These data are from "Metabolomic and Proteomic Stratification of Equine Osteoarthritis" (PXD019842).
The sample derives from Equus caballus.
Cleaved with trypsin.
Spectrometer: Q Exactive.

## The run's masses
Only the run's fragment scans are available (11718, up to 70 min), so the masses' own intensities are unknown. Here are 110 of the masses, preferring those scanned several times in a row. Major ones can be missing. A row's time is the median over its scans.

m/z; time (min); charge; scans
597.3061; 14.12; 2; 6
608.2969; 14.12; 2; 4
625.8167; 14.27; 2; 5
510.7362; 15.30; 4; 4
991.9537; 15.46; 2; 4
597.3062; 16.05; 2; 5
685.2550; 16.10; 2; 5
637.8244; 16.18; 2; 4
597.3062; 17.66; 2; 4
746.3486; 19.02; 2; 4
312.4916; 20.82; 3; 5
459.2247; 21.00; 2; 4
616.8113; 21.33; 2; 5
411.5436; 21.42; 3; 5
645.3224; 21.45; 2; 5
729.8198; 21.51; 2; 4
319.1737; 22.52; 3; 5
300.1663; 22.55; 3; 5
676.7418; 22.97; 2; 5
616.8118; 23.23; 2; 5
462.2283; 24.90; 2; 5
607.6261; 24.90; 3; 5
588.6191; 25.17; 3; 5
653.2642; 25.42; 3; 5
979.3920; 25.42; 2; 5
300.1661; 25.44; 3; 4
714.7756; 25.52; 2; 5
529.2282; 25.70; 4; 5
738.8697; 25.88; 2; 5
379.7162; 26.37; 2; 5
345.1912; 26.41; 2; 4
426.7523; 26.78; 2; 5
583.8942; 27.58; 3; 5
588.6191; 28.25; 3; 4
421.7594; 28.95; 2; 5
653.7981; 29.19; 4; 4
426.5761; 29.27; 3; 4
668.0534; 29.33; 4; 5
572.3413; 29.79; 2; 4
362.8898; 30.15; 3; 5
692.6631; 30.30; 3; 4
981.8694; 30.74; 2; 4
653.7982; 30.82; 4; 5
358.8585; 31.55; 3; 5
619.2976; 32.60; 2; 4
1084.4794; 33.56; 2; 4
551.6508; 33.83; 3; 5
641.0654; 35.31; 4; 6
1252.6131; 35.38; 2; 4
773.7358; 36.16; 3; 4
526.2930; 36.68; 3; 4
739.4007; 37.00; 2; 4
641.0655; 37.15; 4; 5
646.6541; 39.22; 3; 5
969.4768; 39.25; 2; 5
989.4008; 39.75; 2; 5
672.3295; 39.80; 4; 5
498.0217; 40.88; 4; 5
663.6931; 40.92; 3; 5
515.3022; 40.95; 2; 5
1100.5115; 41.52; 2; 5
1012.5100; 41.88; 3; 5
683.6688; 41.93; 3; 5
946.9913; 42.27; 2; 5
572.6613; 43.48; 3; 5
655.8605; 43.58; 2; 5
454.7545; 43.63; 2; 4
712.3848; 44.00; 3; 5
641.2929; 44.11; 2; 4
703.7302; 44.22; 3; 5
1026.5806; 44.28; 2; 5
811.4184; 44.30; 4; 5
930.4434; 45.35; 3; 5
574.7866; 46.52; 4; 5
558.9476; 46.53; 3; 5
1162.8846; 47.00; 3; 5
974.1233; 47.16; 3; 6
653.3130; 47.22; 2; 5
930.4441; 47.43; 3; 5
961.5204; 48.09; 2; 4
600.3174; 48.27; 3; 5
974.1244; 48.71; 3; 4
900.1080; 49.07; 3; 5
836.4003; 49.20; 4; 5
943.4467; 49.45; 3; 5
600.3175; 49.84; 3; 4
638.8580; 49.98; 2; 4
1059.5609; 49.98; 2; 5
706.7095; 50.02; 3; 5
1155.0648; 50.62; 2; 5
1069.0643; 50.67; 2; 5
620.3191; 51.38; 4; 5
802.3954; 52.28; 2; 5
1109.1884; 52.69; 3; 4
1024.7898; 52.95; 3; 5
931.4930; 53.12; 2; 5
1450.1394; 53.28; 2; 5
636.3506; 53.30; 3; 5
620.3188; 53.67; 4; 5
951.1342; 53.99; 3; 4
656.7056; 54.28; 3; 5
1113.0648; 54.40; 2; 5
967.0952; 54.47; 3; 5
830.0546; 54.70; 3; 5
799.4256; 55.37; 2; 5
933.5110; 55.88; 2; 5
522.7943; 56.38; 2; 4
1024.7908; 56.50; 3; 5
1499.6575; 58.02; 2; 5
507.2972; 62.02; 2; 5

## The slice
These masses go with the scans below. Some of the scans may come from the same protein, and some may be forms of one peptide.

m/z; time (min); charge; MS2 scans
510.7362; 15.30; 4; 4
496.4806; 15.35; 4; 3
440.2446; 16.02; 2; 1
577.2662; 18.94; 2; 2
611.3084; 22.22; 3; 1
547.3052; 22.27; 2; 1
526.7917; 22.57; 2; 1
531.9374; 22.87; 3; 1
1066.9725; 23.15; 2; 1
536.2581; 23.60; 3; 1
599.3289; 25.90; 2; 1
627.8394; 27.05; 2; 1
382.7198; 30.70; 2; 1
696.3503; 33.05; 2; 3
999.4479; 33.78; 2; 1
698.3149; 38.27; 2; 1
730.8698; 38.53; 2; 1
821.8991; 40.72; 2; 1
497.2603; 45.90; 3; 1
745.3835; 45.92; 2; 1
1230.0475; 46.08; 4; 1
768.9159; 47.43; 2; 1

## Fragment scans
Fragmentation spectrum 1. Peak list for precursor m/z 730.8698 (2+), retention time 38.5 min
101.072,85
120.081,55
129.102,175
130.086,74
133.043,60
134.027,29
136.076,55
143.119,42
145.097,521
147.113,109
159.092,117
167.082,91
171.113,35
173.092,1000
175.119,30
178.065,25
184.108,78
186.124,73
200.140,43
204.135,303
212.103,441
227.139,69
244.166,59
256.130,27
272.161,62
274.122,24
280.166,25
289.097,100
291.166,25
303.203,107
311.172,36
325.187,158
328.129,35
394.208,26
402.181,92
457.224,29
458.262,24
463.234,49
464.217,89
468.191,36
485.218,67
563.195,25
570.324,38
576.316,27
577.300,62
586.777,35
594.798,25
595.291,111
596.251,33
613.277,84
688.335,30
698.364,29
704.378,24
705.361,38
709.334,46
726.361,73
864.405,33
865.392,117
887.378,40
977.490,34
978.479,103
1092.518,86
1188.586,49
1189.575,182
Possible sequences:
#1 TAVPNLC(cam)Q(deam)LC(cam)VGK: tentative, 60%
#2 TAVPN(deam)LC(cam)QLC(cam)VGK: speculative, 10%
The peaks do not settle the modification site.
Peak identities for the first candidate: y1-H2O (129.102), y1-NH3 (130.086), imm(C(cam)) (133.043), int AV-CO (143.119), a2 (145.097), y1 (147.113), int AV (171.113), b2 (173.092), int PN-CO (184.108), y2-H2O (186.124), y2 (204.135), int PN (212.103), a3 (244.166), b3 (272.161), int LC(cam) (274.122), y3 (303.203), int VPN (311.172), int PNL (325.187), y4 (463.234), int PNLC(cam) (485.218), int C(cam)Q(deam)LC(cam) (563.195), y5 (576.316), y10-NH3++ (586.777), y10++ (595.291), y6-NH3 (688.335), y6 (705.361), y7 (865.392), y8 (978.479), y9 (1092.518), y10 (1189.575)

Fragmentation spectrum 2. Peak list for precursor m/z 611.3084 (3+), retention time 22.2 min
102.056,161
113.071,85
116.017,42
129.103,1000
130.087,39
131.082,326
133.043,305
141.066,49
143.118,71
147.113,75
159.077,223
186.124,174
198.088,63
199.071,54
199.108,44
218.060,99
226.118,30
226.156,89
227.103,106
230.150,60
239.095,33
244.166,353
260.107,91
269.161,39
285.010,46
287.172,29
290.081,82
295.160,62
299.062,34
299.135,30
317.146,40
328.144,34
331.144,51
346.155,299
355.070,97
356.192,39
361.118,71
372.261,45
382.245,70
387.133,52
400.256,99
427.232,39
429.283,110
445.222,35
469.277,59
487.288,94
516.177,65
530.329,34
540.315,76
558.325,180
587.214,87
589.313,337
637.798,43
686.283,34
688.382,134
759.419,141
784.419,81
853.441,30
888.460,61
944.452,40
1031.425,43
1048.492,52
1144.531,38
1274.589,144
Possible sequences:
#1 ASGTKLPEC(cam)EAVC(cam)GKPK: firm, 99%
Peak identities: imm(E) (102.056), y1-H2O (129.103), y1-NH3 (130.087), a2 (131.082), imm(C(cam)) (133.043), b2-H2O (141.066), y1 (147.113), b2 (159.077), int GK (186.124), b3-H2O (198.088), int PE-CO (199.108), int C(cam)G (218.060), y2-H2O (226.156), int PE (227.103), int TK (230.150), y2 (244.166), int VC(cam) (260.107), int GTK-H2O (269.161), int GTK (287.172), int EC(cam) (290.081), y5++ (295.160), b4-H2O (299.135), b4 (317.146), int AVC(cam) (331.144), int C(cam)GK (346.155), int C(cam)EA (361.118), y3 (372.261), int PEC(cam) (387.133), int GTKL (400.256), b5-H2O (427.232), y4 (429.283), int VC(cam)GK (445.222), int PEC(cam)E (516.177), a6 (530.329), b6-H2O (540.315), b6 (558.325), int PEC(cam)EA (587.214), y5 (589.313), y11++ (637.798), int PEC(cam)EAV (686.283), y6 (688.382), y7 (759.419), b8 (784.419), y8 (888.460), b9 (944.452), y9 (1048.492), b11 (1144.531), y11 (1274.589)

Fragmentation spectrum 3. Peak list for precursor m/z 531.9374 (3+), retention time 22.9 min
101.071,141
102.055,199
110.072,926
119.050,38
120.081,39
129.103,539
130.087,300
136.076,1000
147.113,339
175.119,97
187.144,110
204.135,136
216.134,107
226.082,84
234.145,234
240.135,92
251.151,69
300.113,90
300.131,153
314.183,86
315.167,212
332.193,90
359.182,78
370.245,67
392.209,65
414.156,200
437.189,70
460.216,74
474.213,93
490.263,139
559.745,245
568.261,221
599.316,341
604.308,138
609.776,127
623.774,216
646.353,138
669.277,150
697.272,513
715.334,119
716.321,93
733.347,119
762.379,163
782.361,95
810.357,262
Possible sequences:
#1 KQINDYVENGTQGK: firm, 99%
Peak identities: imm(Q) (101.071), imm(E) (102.055), y1-H2O (129.103), y1-NH3 (130.087), imm(Y) (136.076), y1 (147.113), y2 (204.135), b2-NH3 (240.135), y3-H2O (314.183), y3-NH3 (315.167), y3 (332.193), b3 (370.245), y5 (490.263), b5 (599.316), y6 (604.308), y7-H2O (715.334), y7-NH3 (716.321), y7 (733.347), b6 (762.379)

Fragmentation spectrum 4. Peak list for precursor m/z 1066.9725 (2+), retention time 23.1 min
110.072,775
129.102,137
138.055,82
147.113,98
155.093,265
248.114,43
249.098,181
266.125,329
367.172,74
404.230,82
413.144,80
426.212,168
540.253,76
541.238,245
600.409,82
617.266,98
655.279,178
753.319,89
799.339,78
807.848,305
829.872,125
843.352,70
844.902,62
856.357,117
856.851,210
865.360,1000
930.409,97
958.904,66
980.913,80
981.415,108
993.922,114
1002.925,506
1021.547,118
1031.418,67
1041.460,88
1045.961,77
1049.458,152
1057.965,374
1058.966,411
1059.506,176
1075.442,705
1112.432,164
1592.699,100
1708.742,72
Possible sequences:
#1 HQTVEQNTDGRNPDDWAK with a sodium ion in place of a proton (+21.982 Da); the site is not settled: tentative, 40%
Peak identities: imm(H) (110.072), y1-H2O (129.102), y1 (147.113), b2-H2O (248.114), b2-NH3 (249.098), b2 (266.125), b3 (367.172), y3 (404.230), y4 (541.238), y6 (753.319), b15-H2O++ (856.357), b15-NH3++ (856.851), b15++ (865.360), b17++ (993.922), precursor-H2O++ (1057.965), b14 (1592.699)

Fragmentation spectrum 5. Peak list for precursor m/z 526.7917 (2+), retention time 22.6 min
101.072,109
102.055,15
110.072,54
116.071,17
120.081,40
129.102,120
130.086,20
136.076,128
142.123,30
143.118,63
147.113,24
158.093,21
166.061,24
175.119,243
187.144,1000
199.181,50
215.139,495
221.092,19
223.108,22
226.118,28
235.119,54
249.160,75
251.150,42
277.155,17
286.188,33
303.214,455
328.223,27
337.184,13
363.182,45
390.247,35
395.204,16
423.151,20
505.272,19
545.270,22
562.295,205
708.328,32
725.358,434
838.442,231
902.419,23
Possible sequences:
#1 TLIYGN(deam)SKR: firm, 98%
Peak identities: imm(Y) (136.076), y1-NH3 (158.093), y1 (175.119), a2 (187.144), b2 (215.139), int YG (221.092), int IY-CO (249.160), int IY (277.155), y2-NH3 (286.188), y2 (303.214), b3 (328.223), y6++ (363.182), y3 (390.247), int YGN(deam)S (423.151), y4 (505.272), y5-NH3 (545.270), y5 (562.295), y6-NH3 (708.328), y6 (725.358), y7 (838.442)

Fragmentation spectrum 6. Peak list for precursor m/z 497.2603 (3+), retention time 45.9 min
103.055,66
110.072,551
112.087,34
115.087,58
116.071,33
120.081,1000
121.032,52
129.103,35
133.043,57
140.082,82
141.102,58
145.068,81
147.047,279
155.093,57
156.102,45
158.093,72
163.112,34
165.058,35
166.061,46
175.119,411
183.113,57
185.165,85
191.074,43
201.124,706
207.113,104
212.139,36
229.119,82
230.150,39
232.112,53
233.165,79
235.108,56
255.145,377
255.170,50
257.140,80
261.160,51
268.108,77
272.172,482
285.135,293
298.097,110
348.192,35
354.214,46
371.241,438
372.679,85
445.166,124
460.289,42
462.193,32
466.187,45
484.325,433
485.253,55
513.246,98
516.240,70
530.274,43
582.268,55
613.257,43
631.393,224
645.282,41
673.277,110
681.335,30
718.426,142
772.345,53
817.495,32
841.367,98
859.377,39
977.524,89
Possible sequences:
#1 DLFHC(cam)VSFIVPR: firm, 99%
Peak identities: imm(H) (110.072), imm(R-NH3) (112.087), imm(F) (120.081), imm(C(cam)) (133.043), y1-NH3 (158.093), y1 (175.119), a2 (201.124), int SF-CO (207.113), b2 (229.119), int LF-CO (233.165), int SF (235.108), y2-NH3 (255.145), int FH-CO (257.140), int LF (261.160), y2 (272.172), int FH (285.135), int HC(cam) (298.097), a3 (348.192), y3-NH3 (354.214), y3 (371.241), int FHC(cam) (445.166), y4 (484.325), a4 (485.253), b4 (513.246), y5 (631.393), a5 (645.282), b5 (673.277), y6 (718.426), b6 (772.345), y7 (817.495), b7-H2O (841.367), b7 (859.377), y8 (977.524)

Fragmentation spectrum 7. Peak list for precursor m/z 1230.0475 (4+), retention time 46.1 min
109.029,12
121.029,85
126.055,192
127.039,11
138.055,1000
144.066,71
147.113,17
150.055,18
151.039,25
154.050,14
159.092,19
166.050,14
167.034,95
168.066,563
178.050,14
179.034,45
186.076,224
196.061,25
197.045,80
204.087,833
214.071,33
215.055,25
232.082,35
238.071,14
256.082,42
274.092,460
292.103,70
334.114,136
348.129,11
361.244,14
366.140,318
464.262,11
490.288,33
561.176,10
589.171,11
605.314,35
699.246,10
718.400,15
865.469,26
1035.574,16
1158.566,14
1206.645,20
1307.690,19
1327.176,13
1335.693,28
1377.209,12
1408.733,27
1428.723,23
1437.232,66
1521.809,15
Possible sequences:
#1 VLN(HexNAc5Hex4NeuAc2)HSDNQLQLTTGNGLFIDETLK via the M+1 peak: good, 90%
Peak identities: ox HexNAc fragment (138.055), ox HexNAc fragment (144.066), y1 (147.113), ox HexNAc-2H2O (168.066), ox HexNAc-H2O (186.076), ox HexNAc (204.087), ox NeuAc-H2O (274.092), ox NeuAc (292.103), y3 (361.244), ox HexHexNAc (366.140), b4 (464.262), y4 (490.288), y5 (605.314), y6 (718.400), y7 (865.469), y9 (1035.574), y11 (1206.645), y12 (1307.690), Y0++ (1335.693), y13 (1408.733), Y1++ (1437.232), y14 (1521.809)

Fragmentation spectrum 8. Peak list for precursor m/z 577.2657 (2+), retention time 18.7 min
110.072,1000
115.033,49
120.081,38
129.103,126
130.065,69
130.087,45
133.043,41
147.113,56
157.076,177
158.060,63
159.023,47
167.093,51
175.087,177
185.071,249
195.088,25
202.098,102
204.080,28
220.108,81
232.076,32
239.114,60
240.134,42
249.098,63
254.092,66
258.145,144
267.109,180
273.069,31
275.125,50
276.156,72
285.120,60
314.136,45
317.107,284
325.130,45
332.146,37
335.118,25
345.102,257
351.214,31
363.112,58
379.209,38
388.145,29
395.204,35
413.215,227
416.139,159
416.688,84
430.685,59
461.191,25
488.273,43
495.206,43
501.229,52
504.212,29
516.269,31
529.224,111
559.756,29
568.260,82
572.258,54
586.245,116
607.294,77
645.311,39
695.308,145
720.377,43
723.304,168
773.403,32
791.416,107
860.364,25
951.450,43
Possible sequences:
#1 W(ox)C(cam)AIGHHEK: good, 90%
Peak identities: imm(H) (110.072), y1-H2O (129.103), y1-NH3 (130.087), imm(C(cam)) (133.043), y1 (147.113), int GH-CO (167.093), a1 (175.087), int GH (195.088), int C(cam)A-CO (204.080), int C(cam)A (232.076), int HE-CO (239.114), int HE-H2O (249.098), y2-H2O (258.145), int HE (267.109), int HH (275.125), y2 (276.156), int GHH (332.146), a2 (335.118), b2-H2O (345.102), b2 (363.112), int AIGH (379.209), y3-H2O (395.204), y3 (413.215), b3-H2O (416.139), b7-H2O++ (430.685), int GHHE (461.191), b8-H2O++ (495.206), b8++ (504.212), b4-H2O (529.224), precursor-H2O++ (568.260), b5-H2O (586.245), y5 (607.294), y6 (720.377), b6-H2O (723.304), y7-H2O (773.403), y7 (791.416), b7-H2O (860.364), y8 (951.450)

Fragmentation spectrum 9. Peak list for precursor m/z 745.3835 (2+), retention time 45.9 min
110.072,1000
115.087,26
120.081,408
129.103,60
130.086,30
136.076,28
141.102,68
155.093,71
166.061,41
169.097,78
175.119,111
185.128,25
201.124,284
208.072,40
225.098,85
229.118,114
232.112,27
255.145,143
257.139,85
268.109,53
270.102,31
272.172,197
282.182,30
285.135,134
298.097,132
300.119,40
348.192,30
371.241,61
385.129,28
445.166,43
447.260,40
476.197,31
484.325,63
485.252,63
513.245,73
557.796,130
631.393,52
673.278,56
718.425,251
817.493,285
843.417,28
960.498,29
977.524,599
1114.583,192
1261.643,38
The same neutral mass as scan 6, in a different charge state and at about the same time. Recurring here: that scan's y1, y2, y3, y4, y5, y6, y7 and y8.
Possible sequences:
#1 DLFHC(cam)VSFIVPR: firm, 99%
Peak identities: imm(H) (110.072), imm(F) (120.081), y1 (175.119), a2 (201.124), b2 (229.118), y2-NH3 (255.145), int FH-CO (257.139), int HC(cam)-CO (270.102), y2 (272.172), int FH (285.135), int HC(cam) (298.097), a3 (348.192), y3 (371.241), int FHC(cam) (445.166), int VSFI (447.260), y4 (484.325), a4 (485.252), b4 (513.245), y9++ (557.796), y5 (631.393), b5 (673.278), y6 (718.425), y7 (817.493), y8-NH3 (960.498), y8 (977.524), y9 (1114.583), y10 (1261.643)

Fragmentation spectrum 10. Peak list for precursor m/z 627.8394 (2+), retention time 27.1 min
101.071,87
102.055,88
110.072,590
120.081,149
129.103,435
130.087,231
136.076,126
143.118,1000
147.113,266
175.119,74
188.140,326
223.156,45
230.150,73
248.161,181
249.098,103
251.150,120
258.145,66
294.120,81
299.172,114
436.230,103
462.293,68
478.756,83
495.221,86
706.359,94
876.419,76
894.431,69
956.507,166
Possible sequences:
#1 (cam)-LQHLEDTLTK: fair, 70%
Peak identities: imm(Q) (101.071), imm(E) (102.055), imm(H) (110.072), y1-H2O (129.103), y1-NH3 (130.087), a1 (143.118), y1 (147.113), int HL-CO (223.156), y2-H2O (230.150), y2 (248.161), int HL (251.150), b2 (299.172), b3 (436.230), y4 (462.293), y8++ (478.756), int HLED (495.221), y6 (706.359), b7-H2O (876.419), b7 (894.431), y8 (956.507)

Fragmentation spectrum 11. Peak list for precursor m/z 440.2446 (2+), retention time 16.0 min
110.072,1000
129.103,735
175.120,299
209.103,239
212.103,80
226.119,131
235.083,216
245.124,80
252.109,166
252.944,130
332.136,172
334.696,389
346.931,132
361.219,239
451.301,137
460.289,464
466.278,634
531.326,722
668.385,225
Possible sequences:
#1 PNHAVVSR: firm, 99%
Peak identities: imm(H) (110.072), y1 (175.120), int HA (209.103), b2 (212.103), y2-NH3 (245.124), int NH (252.109), b3-NH3 (332.136), y6++ (334.696), y3 (361.219), y4 (460.289), y5 (531.326), y6 (668.385)

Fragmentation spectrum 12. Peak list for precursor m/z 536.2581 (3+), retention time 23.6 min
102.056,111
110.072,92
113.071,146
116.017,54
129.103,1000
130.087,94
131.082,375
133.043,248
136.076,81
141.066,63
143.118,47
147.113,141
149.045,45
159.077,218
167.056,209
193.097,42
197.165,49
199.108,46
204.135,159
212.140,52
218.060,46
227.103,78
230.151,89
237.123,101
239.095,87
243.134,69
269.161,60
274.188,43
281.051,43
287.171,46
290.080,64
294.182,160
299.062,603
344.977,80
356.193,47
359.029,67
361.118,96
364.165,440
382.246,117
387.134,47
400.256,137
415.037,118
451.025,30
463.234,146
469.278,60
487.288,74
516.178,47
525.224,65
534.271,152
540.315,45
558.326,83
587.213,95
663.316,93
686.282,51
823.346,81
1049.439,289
Relative to scan 2, the neutral mass is about 225.15 Da lighter. Shared peaks include that scan's b2, b6 and y1. Moved by the same mass: that scan's y4 to 204.135 (y2 here), y5 to 364.165 (y3 here), y6 to 463.234 (y4 here), y7 to 534.271 (y5 here), y8 to 663.316 (y6 here).
Possible sequences:
#1 ASGTKLPEC(cam)EAVC(cam)GK: firm, 99%
Peak identities: imm(E) (102.056), y1-H2O (129.103), y1-NH3 (130.087), a2 (131.082), imm(C(cam)) (133.043), b2-H2O (141.066), y1 (147.113), b2 (159.077), y2 (204.135), int GTK-H2O (269.161), int GTK (287.171), int C(cam)EA (361.118), y3 (364.165), int PEC(cam) (387.134), int GTKL (400.256), y4 (463.234), int PEC(cam)E (516.178), y9++ (525.224), y5 (534.271), b6-H2O (540.315), b6 (558.326), int PEC(cam)EA (587.213), y6 (663.316), int PEC(cam)EAV (686.282), y7 (823.346), y9 (1049.439)

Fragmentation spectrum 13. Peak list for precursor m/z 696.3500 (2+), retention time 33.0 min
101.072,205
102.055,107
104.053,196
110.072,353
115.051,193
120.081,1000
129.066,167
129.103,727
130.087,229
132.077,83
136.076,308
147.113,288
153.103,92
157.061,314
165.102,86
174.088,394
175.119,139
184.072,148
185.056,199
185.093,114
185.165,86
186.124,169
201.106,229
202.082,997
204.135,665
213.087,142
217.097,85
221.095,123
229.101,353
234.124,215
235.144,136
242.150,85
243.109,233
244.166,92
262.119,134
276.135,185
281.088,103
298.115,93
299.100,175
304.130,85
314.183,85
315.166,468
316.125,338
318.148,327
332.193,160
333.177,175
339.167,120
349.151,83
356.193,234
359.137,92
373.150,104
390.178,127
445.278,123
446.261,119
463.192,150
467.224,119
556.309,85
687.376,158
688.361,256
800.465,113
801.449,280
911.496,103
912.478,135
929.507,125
Possible sequences:
#1 NSNFQLN(deam)QLQGK: fair, 80%
#2 NSNFQLNQ(deam)LQGK: speculative, 15%
The peaks do not settle the modification site.
Peak identities for the first candidate: imm(Q) (101.072), imm(F) (120.081), y1-H2O (129.103), y1-NH3 (130.087), y1 (147.113), a2 (174.088), b2-H2O (184.072), b2-NH3 (185.056), y2-H2O (186.124), b2 (202.082), y2 (204.135), int NF-CO (234.124), int QL (242.150), int NF (262.119), int FQ (276.135), b3-H2O (298.115), b3-NH3 (299.100), y3-H2O (314.183), y3-NH3 (315.166), b3 (316.125), y3 (332.193), int SNF (349.151), int NFQ (390.178), y4 (445.278), b4 (463.192), y5-NH3 (556.309), y6 (688.361), y7 (801.449), y8-NH3 (912.478), y8 (929.507)

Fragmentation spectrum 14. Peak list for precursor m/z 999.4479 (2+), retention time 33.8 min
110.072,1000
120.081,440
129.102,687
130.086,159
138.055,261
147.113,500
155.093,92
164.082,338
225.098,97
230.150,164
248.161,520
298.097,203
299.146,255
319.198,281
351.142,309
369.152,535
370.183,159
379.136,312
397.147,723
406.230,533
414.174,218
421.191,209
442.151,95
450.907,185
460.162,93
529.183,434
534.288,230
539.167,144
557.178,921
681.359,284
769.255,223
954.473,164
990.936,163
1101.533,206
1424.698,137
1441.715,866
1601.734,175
Possible sequences:
#1 N(deam)GSHC(cam)PDKFC(cam)LFQSATK: good, 95%
Peak identities: imm(H) (110.072), imm(F) (120.081), y1-H2O (129.102), y1-NH3 (130.086), y1 (147.113), int SH (225.098), y2-H2O (230.150), y2 (248.161), int HC(cam) (298.097), y3 (319.198), a4 (369.152), b4-H2O (379.136), b4 (397.147), y4 (406.230), int FC(cam)L (421.191), int GSHC(cam) (442.151), a5 (529.183), y5 (534.288), b5-H2O (539.167), b5 (557.178), y6 (681.359), b7 (769.255), y8 (954.473), precursor-NH3++ (990.936), y9 (1101.533), y12-NH3 (1424.698), y12 (1441.715), y13 (1601.734)

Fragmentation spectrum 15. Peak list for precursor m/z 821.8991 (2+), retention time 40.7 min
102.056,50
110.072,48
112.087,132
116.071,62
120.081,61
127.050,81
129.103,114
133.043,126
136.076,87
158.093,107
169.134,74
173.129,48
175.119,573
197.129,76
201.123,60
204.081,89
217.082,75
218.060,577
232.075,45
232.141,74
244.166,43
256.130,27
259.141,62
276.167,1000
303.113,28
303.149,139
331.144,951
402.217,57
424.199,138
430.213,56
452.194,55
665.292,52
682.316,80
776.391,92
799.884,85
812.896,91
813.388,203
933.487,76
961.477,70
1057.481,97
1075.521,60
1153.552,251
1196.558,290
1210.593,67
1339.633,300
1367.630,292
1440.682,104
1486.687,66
Possible sequences:
#1 C(cam)GLVPVLAENYETR, carrying a sodium ion in place of a proton (+21.982 Da) at an undetermined site: good, 90%
Peak identities: imm(E) (102.056), imm(R-NH3) (112.087), a1 (133.043), imm(Y) (136.076), y1-NH3 (158.093), int VP-CO (169.134), y1 (175.119), int VP (197.129), b2 (218.060), y2-NH3 (259.141), y2 (276.167), a3 (303.149), b3 (331.144), a4 (402.217), b4 (430.213), y5-NH3 (665.292), y5 (682.316), precursor-H2O++ (812.896), precursor-NH3++ (813.388), a9 (933.487), b9 (961.477), b10 (1075.521), y10-NH3 (1196.558), a12 (1339.633), b12 (1367.630)

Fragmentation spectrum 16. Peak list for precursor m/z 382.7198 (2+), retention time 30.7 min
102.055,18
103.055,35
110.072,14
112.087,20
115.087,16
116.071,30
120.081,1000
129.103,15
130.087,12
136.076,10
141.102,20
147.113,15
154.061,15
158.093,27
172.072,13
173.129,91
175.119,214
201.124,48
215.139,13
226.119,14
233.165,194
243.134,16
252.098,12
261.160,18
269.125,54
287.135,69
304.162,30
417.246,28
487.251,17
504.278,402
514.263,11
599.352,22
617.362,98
Possible sequences:
#1 FSLVGNK: tentative, 50%
#2 FLSVGNK: speculative, 20%
#3 FGVLGGSK: speculative, 5%
Peak identities for the first candidate: imm(F) (120.081), y1-H2O (129.103), y1-NH3 (130.087), y1 (147.113), int GN (172.072), int SL-CO (173.129), int SL (201.124), y4 (417.246), b5 (504.278), y6-H2O (599.352), y6 (617.362)

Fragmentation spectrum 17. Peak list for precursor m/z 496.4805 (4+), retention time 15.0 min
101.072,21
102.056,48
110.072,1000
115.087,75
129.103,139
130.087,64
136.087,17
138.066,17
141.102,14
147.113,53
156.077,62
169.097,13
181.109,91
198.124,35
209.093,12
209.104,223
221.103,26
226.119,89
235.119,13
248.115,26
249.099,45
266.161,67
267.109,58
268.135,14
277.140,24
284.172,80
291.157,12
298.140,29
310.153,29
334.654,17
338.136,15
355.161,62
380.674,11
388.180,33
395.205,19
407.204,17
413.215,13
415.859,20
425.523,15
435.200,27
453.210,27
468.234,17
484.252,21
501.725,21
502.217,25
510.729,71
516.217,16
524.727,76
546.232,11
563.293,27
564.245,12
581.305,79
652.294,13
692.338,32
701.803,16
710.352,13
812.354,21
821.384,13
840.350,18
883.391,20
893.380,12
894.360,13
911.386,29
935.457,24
Possible sequences:
#1 HATKDDNEHPQEPAEHK: firm, 99%
Peak identities: imm(Q) (101.072), imm(E) (102.056), imm(H) (110.072), y1-H2O (129.103), y1-NH3 (130.087), int PA-CO (141.102), y1 (147.113), int PA (169.097), a2 (181.109), int PQ-CO (198.124), b2 (209.104), int PQ (226.119), int HP (235.119), int EH-H2O (249.099), y2-H2O (266.161), int EH (267.109), b5-H2O++ (268.135), b5++ (277.140), y2 (284.172), y5++ (291.157), int EPA (298.140), b3 (310.153), b6++ (334.654), int PQE (355.161), y3-H2O (395.205), y3 (413.215), int PAEH (435.200), y8++ (468.234), y4 (484.252), b9-NH3++ (516.217), b9++ (524.727), y5-H2O (563.293), b10-H2O++ (564.245), y5 (581.305), int PQEPAE (652.294), y6-H2O (692.338), b12++ (701.803), y6 (710.352), y7-NH3 (821.384), a8 (883.391), b8-H2O (893.380), b8-NH3 (894.360), b8 (911.386), y8 (935.457)

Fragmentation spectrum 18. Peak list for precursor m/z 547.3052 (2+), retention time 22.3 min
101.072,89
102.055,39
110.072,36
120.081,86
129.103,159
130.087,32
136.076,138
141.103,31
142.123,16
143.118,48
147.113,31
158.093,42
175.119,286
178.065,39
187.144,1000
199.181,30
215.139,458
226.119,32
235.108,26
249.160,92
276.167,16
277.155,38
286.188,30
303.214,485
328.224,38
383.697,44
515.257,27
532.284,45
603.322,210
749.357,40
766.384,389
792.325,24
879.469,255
Possible sequences:
#1 TLIYANN(deam)KR: firm, 98%
Peak identities: imm(Y) (136.076), y1-NH3 (158.093), y1 (175.119), a2 (187.144), b2 (215.139), int YA (235.108), int IY-CO (249.160), int IY (277.155), y2-NH3 (286.188), y2 (303.214), b3 (328.224), y6++ (383.697), y4-NH3 (515.257), y4 (532.284), y5 (603.322), y6-NH3 (749.357), y6 (766.384), y7 (879.469)

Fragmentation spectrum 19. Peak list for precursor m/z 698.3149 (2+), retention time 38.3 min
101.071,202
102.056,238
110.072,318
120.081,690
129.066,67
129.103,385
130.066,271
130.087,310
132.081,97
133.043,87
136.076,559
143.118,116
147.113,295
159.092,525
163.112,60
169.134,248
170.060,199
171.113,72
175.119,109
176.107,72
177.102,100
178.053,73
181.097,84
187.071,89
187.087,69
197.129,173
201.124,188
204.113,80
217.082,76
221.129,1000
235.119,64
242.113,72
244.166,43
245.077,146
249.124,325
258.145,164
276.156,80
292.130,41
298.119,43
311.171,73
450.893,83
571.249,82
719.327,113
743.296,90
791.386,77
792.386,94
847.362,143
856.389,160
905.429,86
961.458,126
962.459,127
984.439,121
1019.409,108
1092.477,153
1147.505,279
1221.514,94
Possible sequences:
#1 TFYQIGDSWEK + a sodium ion in place of a proton (+21.982 Da) (site open): good, 90%
Peak identities: imm(Q) (101.071), imm(E) (102.056), imm(F) (120.081), y1-H2O (129.103), y1-NH3 (130.087), imm(Y) (136.076), int IG-CO (143.118), y1 (147.113), imm(W) (159.092), int IG (171.113), a2 (221.129), b2 (249.124), y2-H2O (258.145), y2 (276.156), int YQ (292.130), y6 (743.296), b7 (847.362), y7 (856.389), y8 (984.439), y9 (1147.505)

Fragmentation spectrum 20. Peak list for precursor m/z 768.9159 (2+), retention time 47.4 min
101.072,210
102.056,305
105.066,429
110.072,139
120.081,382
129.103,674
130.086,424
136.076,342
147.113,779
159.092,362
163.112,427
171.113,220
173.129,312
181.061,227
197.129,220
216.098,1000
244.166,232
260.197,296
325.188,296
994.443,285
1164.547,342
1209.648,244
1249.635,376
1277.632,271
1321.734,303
Possible sequences:
#1 SQLDSLAQEVALLK plus a sodium ion in place of a proton (+21.982 Da), site not determined: tentative, 40%
Peak identities: imm(Q) (101.072), imm(E) (102.056), y1-H2O (129.103), y1-NH3 (130.086), y1 (147.113), int VA (171.113), b2 (216.098), y2 (260.197), b9 (994.443), b11 (1164.547), a12 (1249.635), b12 (1277.632), y12 (1321.734)

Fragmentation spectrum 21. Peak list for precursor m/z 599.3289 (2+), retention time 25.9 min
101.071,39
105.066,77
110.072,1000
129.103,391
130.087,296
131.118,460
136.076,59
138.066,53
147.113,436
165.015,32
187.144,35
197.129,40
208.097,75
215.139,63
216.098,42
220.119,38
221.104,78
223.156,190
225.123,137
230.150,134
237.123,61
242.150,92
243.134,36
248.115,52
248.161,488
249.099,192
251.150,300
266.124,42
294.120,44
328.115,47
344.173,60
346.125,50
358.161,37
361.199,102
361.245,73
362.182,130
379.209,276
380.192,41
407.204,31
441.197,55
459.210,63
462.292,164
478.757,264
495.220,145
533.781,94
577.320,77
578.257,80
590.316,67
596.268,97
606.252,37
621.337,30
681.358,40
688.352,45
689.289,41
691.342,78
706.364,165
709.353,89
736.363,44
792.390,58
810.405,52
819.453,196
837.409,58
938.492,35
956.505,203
Possible sequences:
#1 LQHLEDTLTK: firm, 99%
Peak identities: imm(Q) (101.071), imm(H) (110.072), y1-H2O (129.103), y1-NH3 (130.087), y1 (147.113), int TL-CO (187.144), int TL-H2O (197.129), int TL (215.139), int HL-CO (223.156), b2-NH3 (225.123), y2-H2O (230.150), b2 (242.150), int LE (243.134), y2 (248.161), int HL (251.150), int QH (266.124), int EDT-H2O (328.115), int EDT (346.125), int LED (358.161), b3-H2O (361.199), y3 (361.245), b3-NH3 (362.182), b3 (379.209), int HLE (380.192), int LEDT (459.210), y4 (462.292), y8++ (478.757), int HLED (495.220), y9-H2O++ (533.781), y5 (577.320), b5 (621.337), y6-H2O (688.352), y6 (706.364), b6 (736.363), y7 (819.453), b7 (837.409), y8-H2O (938.492), y8 (956.505)

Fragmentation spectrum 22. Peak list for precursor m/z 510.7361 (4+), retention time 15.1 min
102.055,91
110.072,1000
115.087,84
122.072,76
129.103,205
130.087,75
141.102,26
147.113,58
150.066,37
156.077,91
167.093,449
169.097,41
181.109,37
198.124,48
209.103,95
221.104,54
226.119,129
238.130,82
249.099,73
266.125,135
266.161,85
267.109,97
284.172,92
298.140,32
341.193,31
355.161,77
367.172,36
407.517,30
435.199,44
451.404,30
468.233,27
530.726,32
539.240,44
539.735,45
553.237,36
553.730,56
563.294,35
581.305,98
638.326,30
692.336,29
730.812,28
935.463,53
Possible sequences:
#1 H(cam)ATKDDNEHPQEPAEHK: speculative, 25%
#2 (cam)-HATKDDNEHPQEPAEHK: speculative, 10%
The peaks do not settle the modification site.
Peak identities for the first candidate: imm(E) (102.055), imm(H) (110.072), y1-H2O (129.103), y1-NH3 (130.087), int PA-CO (141.102), y1 (147.113), a1 (167.093), int PA (169.097), int PQ-CO (198.124), int PQ (226.119), a2 (238.130), int EH-H2O (249.099), b2 (266.125), y2-H2O (266.161), int EH (267.109), y2 (284.172), int EPA (298.140), int PQE (355.161), b3 (367.172), int PAEH (435.199), y8++ (468.233), b9++ (553.237), y5-H2O (563.294), y5 (581.305), y6-H2O (692.336), y8 (935.463)

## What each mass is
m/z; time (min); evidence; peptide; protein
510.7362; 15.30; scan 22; H(cam)ATKDDNEHPQEPAEHK (only a guess); SERPINA1, if the peptide is right
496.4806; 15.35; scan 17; HATKDDNEHPQEPAEHK; SERPINA1
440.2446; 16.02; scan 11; PNHAVVSR; TF
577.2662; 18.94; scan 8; W(ox)C(cam)AIGHHEK; TF
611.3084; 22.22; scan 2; ASGTKLPEC(cam)EAVC(cam)GKPK; Haptoglobin (F6XWM5)
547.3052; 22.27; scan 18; TLIYANN(deam)KR; a variant or close relative of IGL
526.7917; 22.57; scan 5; TLIYGN(deam)SKR; a variant or close relative of IGL
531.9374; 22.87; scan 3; KQINDYVENGTQGK; a variant or close relative of SERPINA1
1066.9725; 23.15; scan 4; HQTVEQNTDGRNPDDWAK with a sodium ion in place of a proton (+21.982 Da) (unlocalised) (only a guess); TF, if the peptide is right
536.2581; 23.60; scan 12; ASGTKLPEC(cam)EAVC(cam)GK; Haptoglobin (F6XWM5)
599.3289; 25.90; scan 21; LQHLEDTLTK; SERPINA1
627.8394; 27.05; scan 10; (cam)-LQHLEDTLTK (uncertain); SERPINA1, if the peptide is right
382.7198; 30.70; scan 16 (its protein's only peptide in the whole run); FSLVGNK (only a guess); HCFC1, if the peptide is right (rests on one peptide)
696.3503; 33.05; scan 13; NSNFQLN(deam)QLQGK (site uncertain); TF
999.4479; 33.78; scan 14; N(deam)GSHC(cam)PDKFC(cam)LFQSATK; TF
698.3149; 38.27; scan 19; TFYQIGDSWEK with a sodium ion in place of a proton (+21.982 Da); the site is not settled; FN1
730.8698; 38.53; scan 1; TAVPNLC(cam)Q(deam)LC(cam)VGK (uncertain); TF, if the peptide is right
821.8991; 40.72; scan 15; C(cam)GLVPVLAENYETR + a sodium ion in place of a proton (+21.982 Da) (site open); TF
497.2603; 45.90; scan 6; DLFHC(cam)VSFIVPR; A2M
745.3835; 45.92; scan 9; DLFHC(cam)VSFIVPR; A2M
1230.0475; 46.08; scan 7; VLN(HexNAc5Hex4NeuAc2)HSDNQLQLTTGNGLFIDETLK via the M+1 peak; a variant or close relative of SERPINA1
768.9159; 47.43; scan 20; SQLDSLAQEVALLK with a sodium ion in place of a proton (+21.982 Da); the site is not settled (only a guess); CLEC3B, if the peptide is right

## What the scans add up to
- Scans 2 and 12: 2 peptides of Haptoglobin (LOC100067869, F6XWM5). These scans cover residues 97-113 of its 366 residues.
- Scans 3, 7, 17 and 21: 4 peptides of Serpin family A member 1 (SERPINA1, A0A5F5PRE7) or of its close relatives. Scans 10 and 22 may belong here too.
- Scans 5 and 18: 2 peptides of Immmunoglobulin lambda light chain variable region (IGL, A0A0A1E6K4) or of its close relatives.
- Scans 8, 11, 13, 14 and 15: 5 peptides of Serotransferrin (TF, P27425). These scans cover residues 120-131, 365-373, 423-436, 610-617 and 638-654 of its 706 residues. Scans 1 and 4 may belong here too.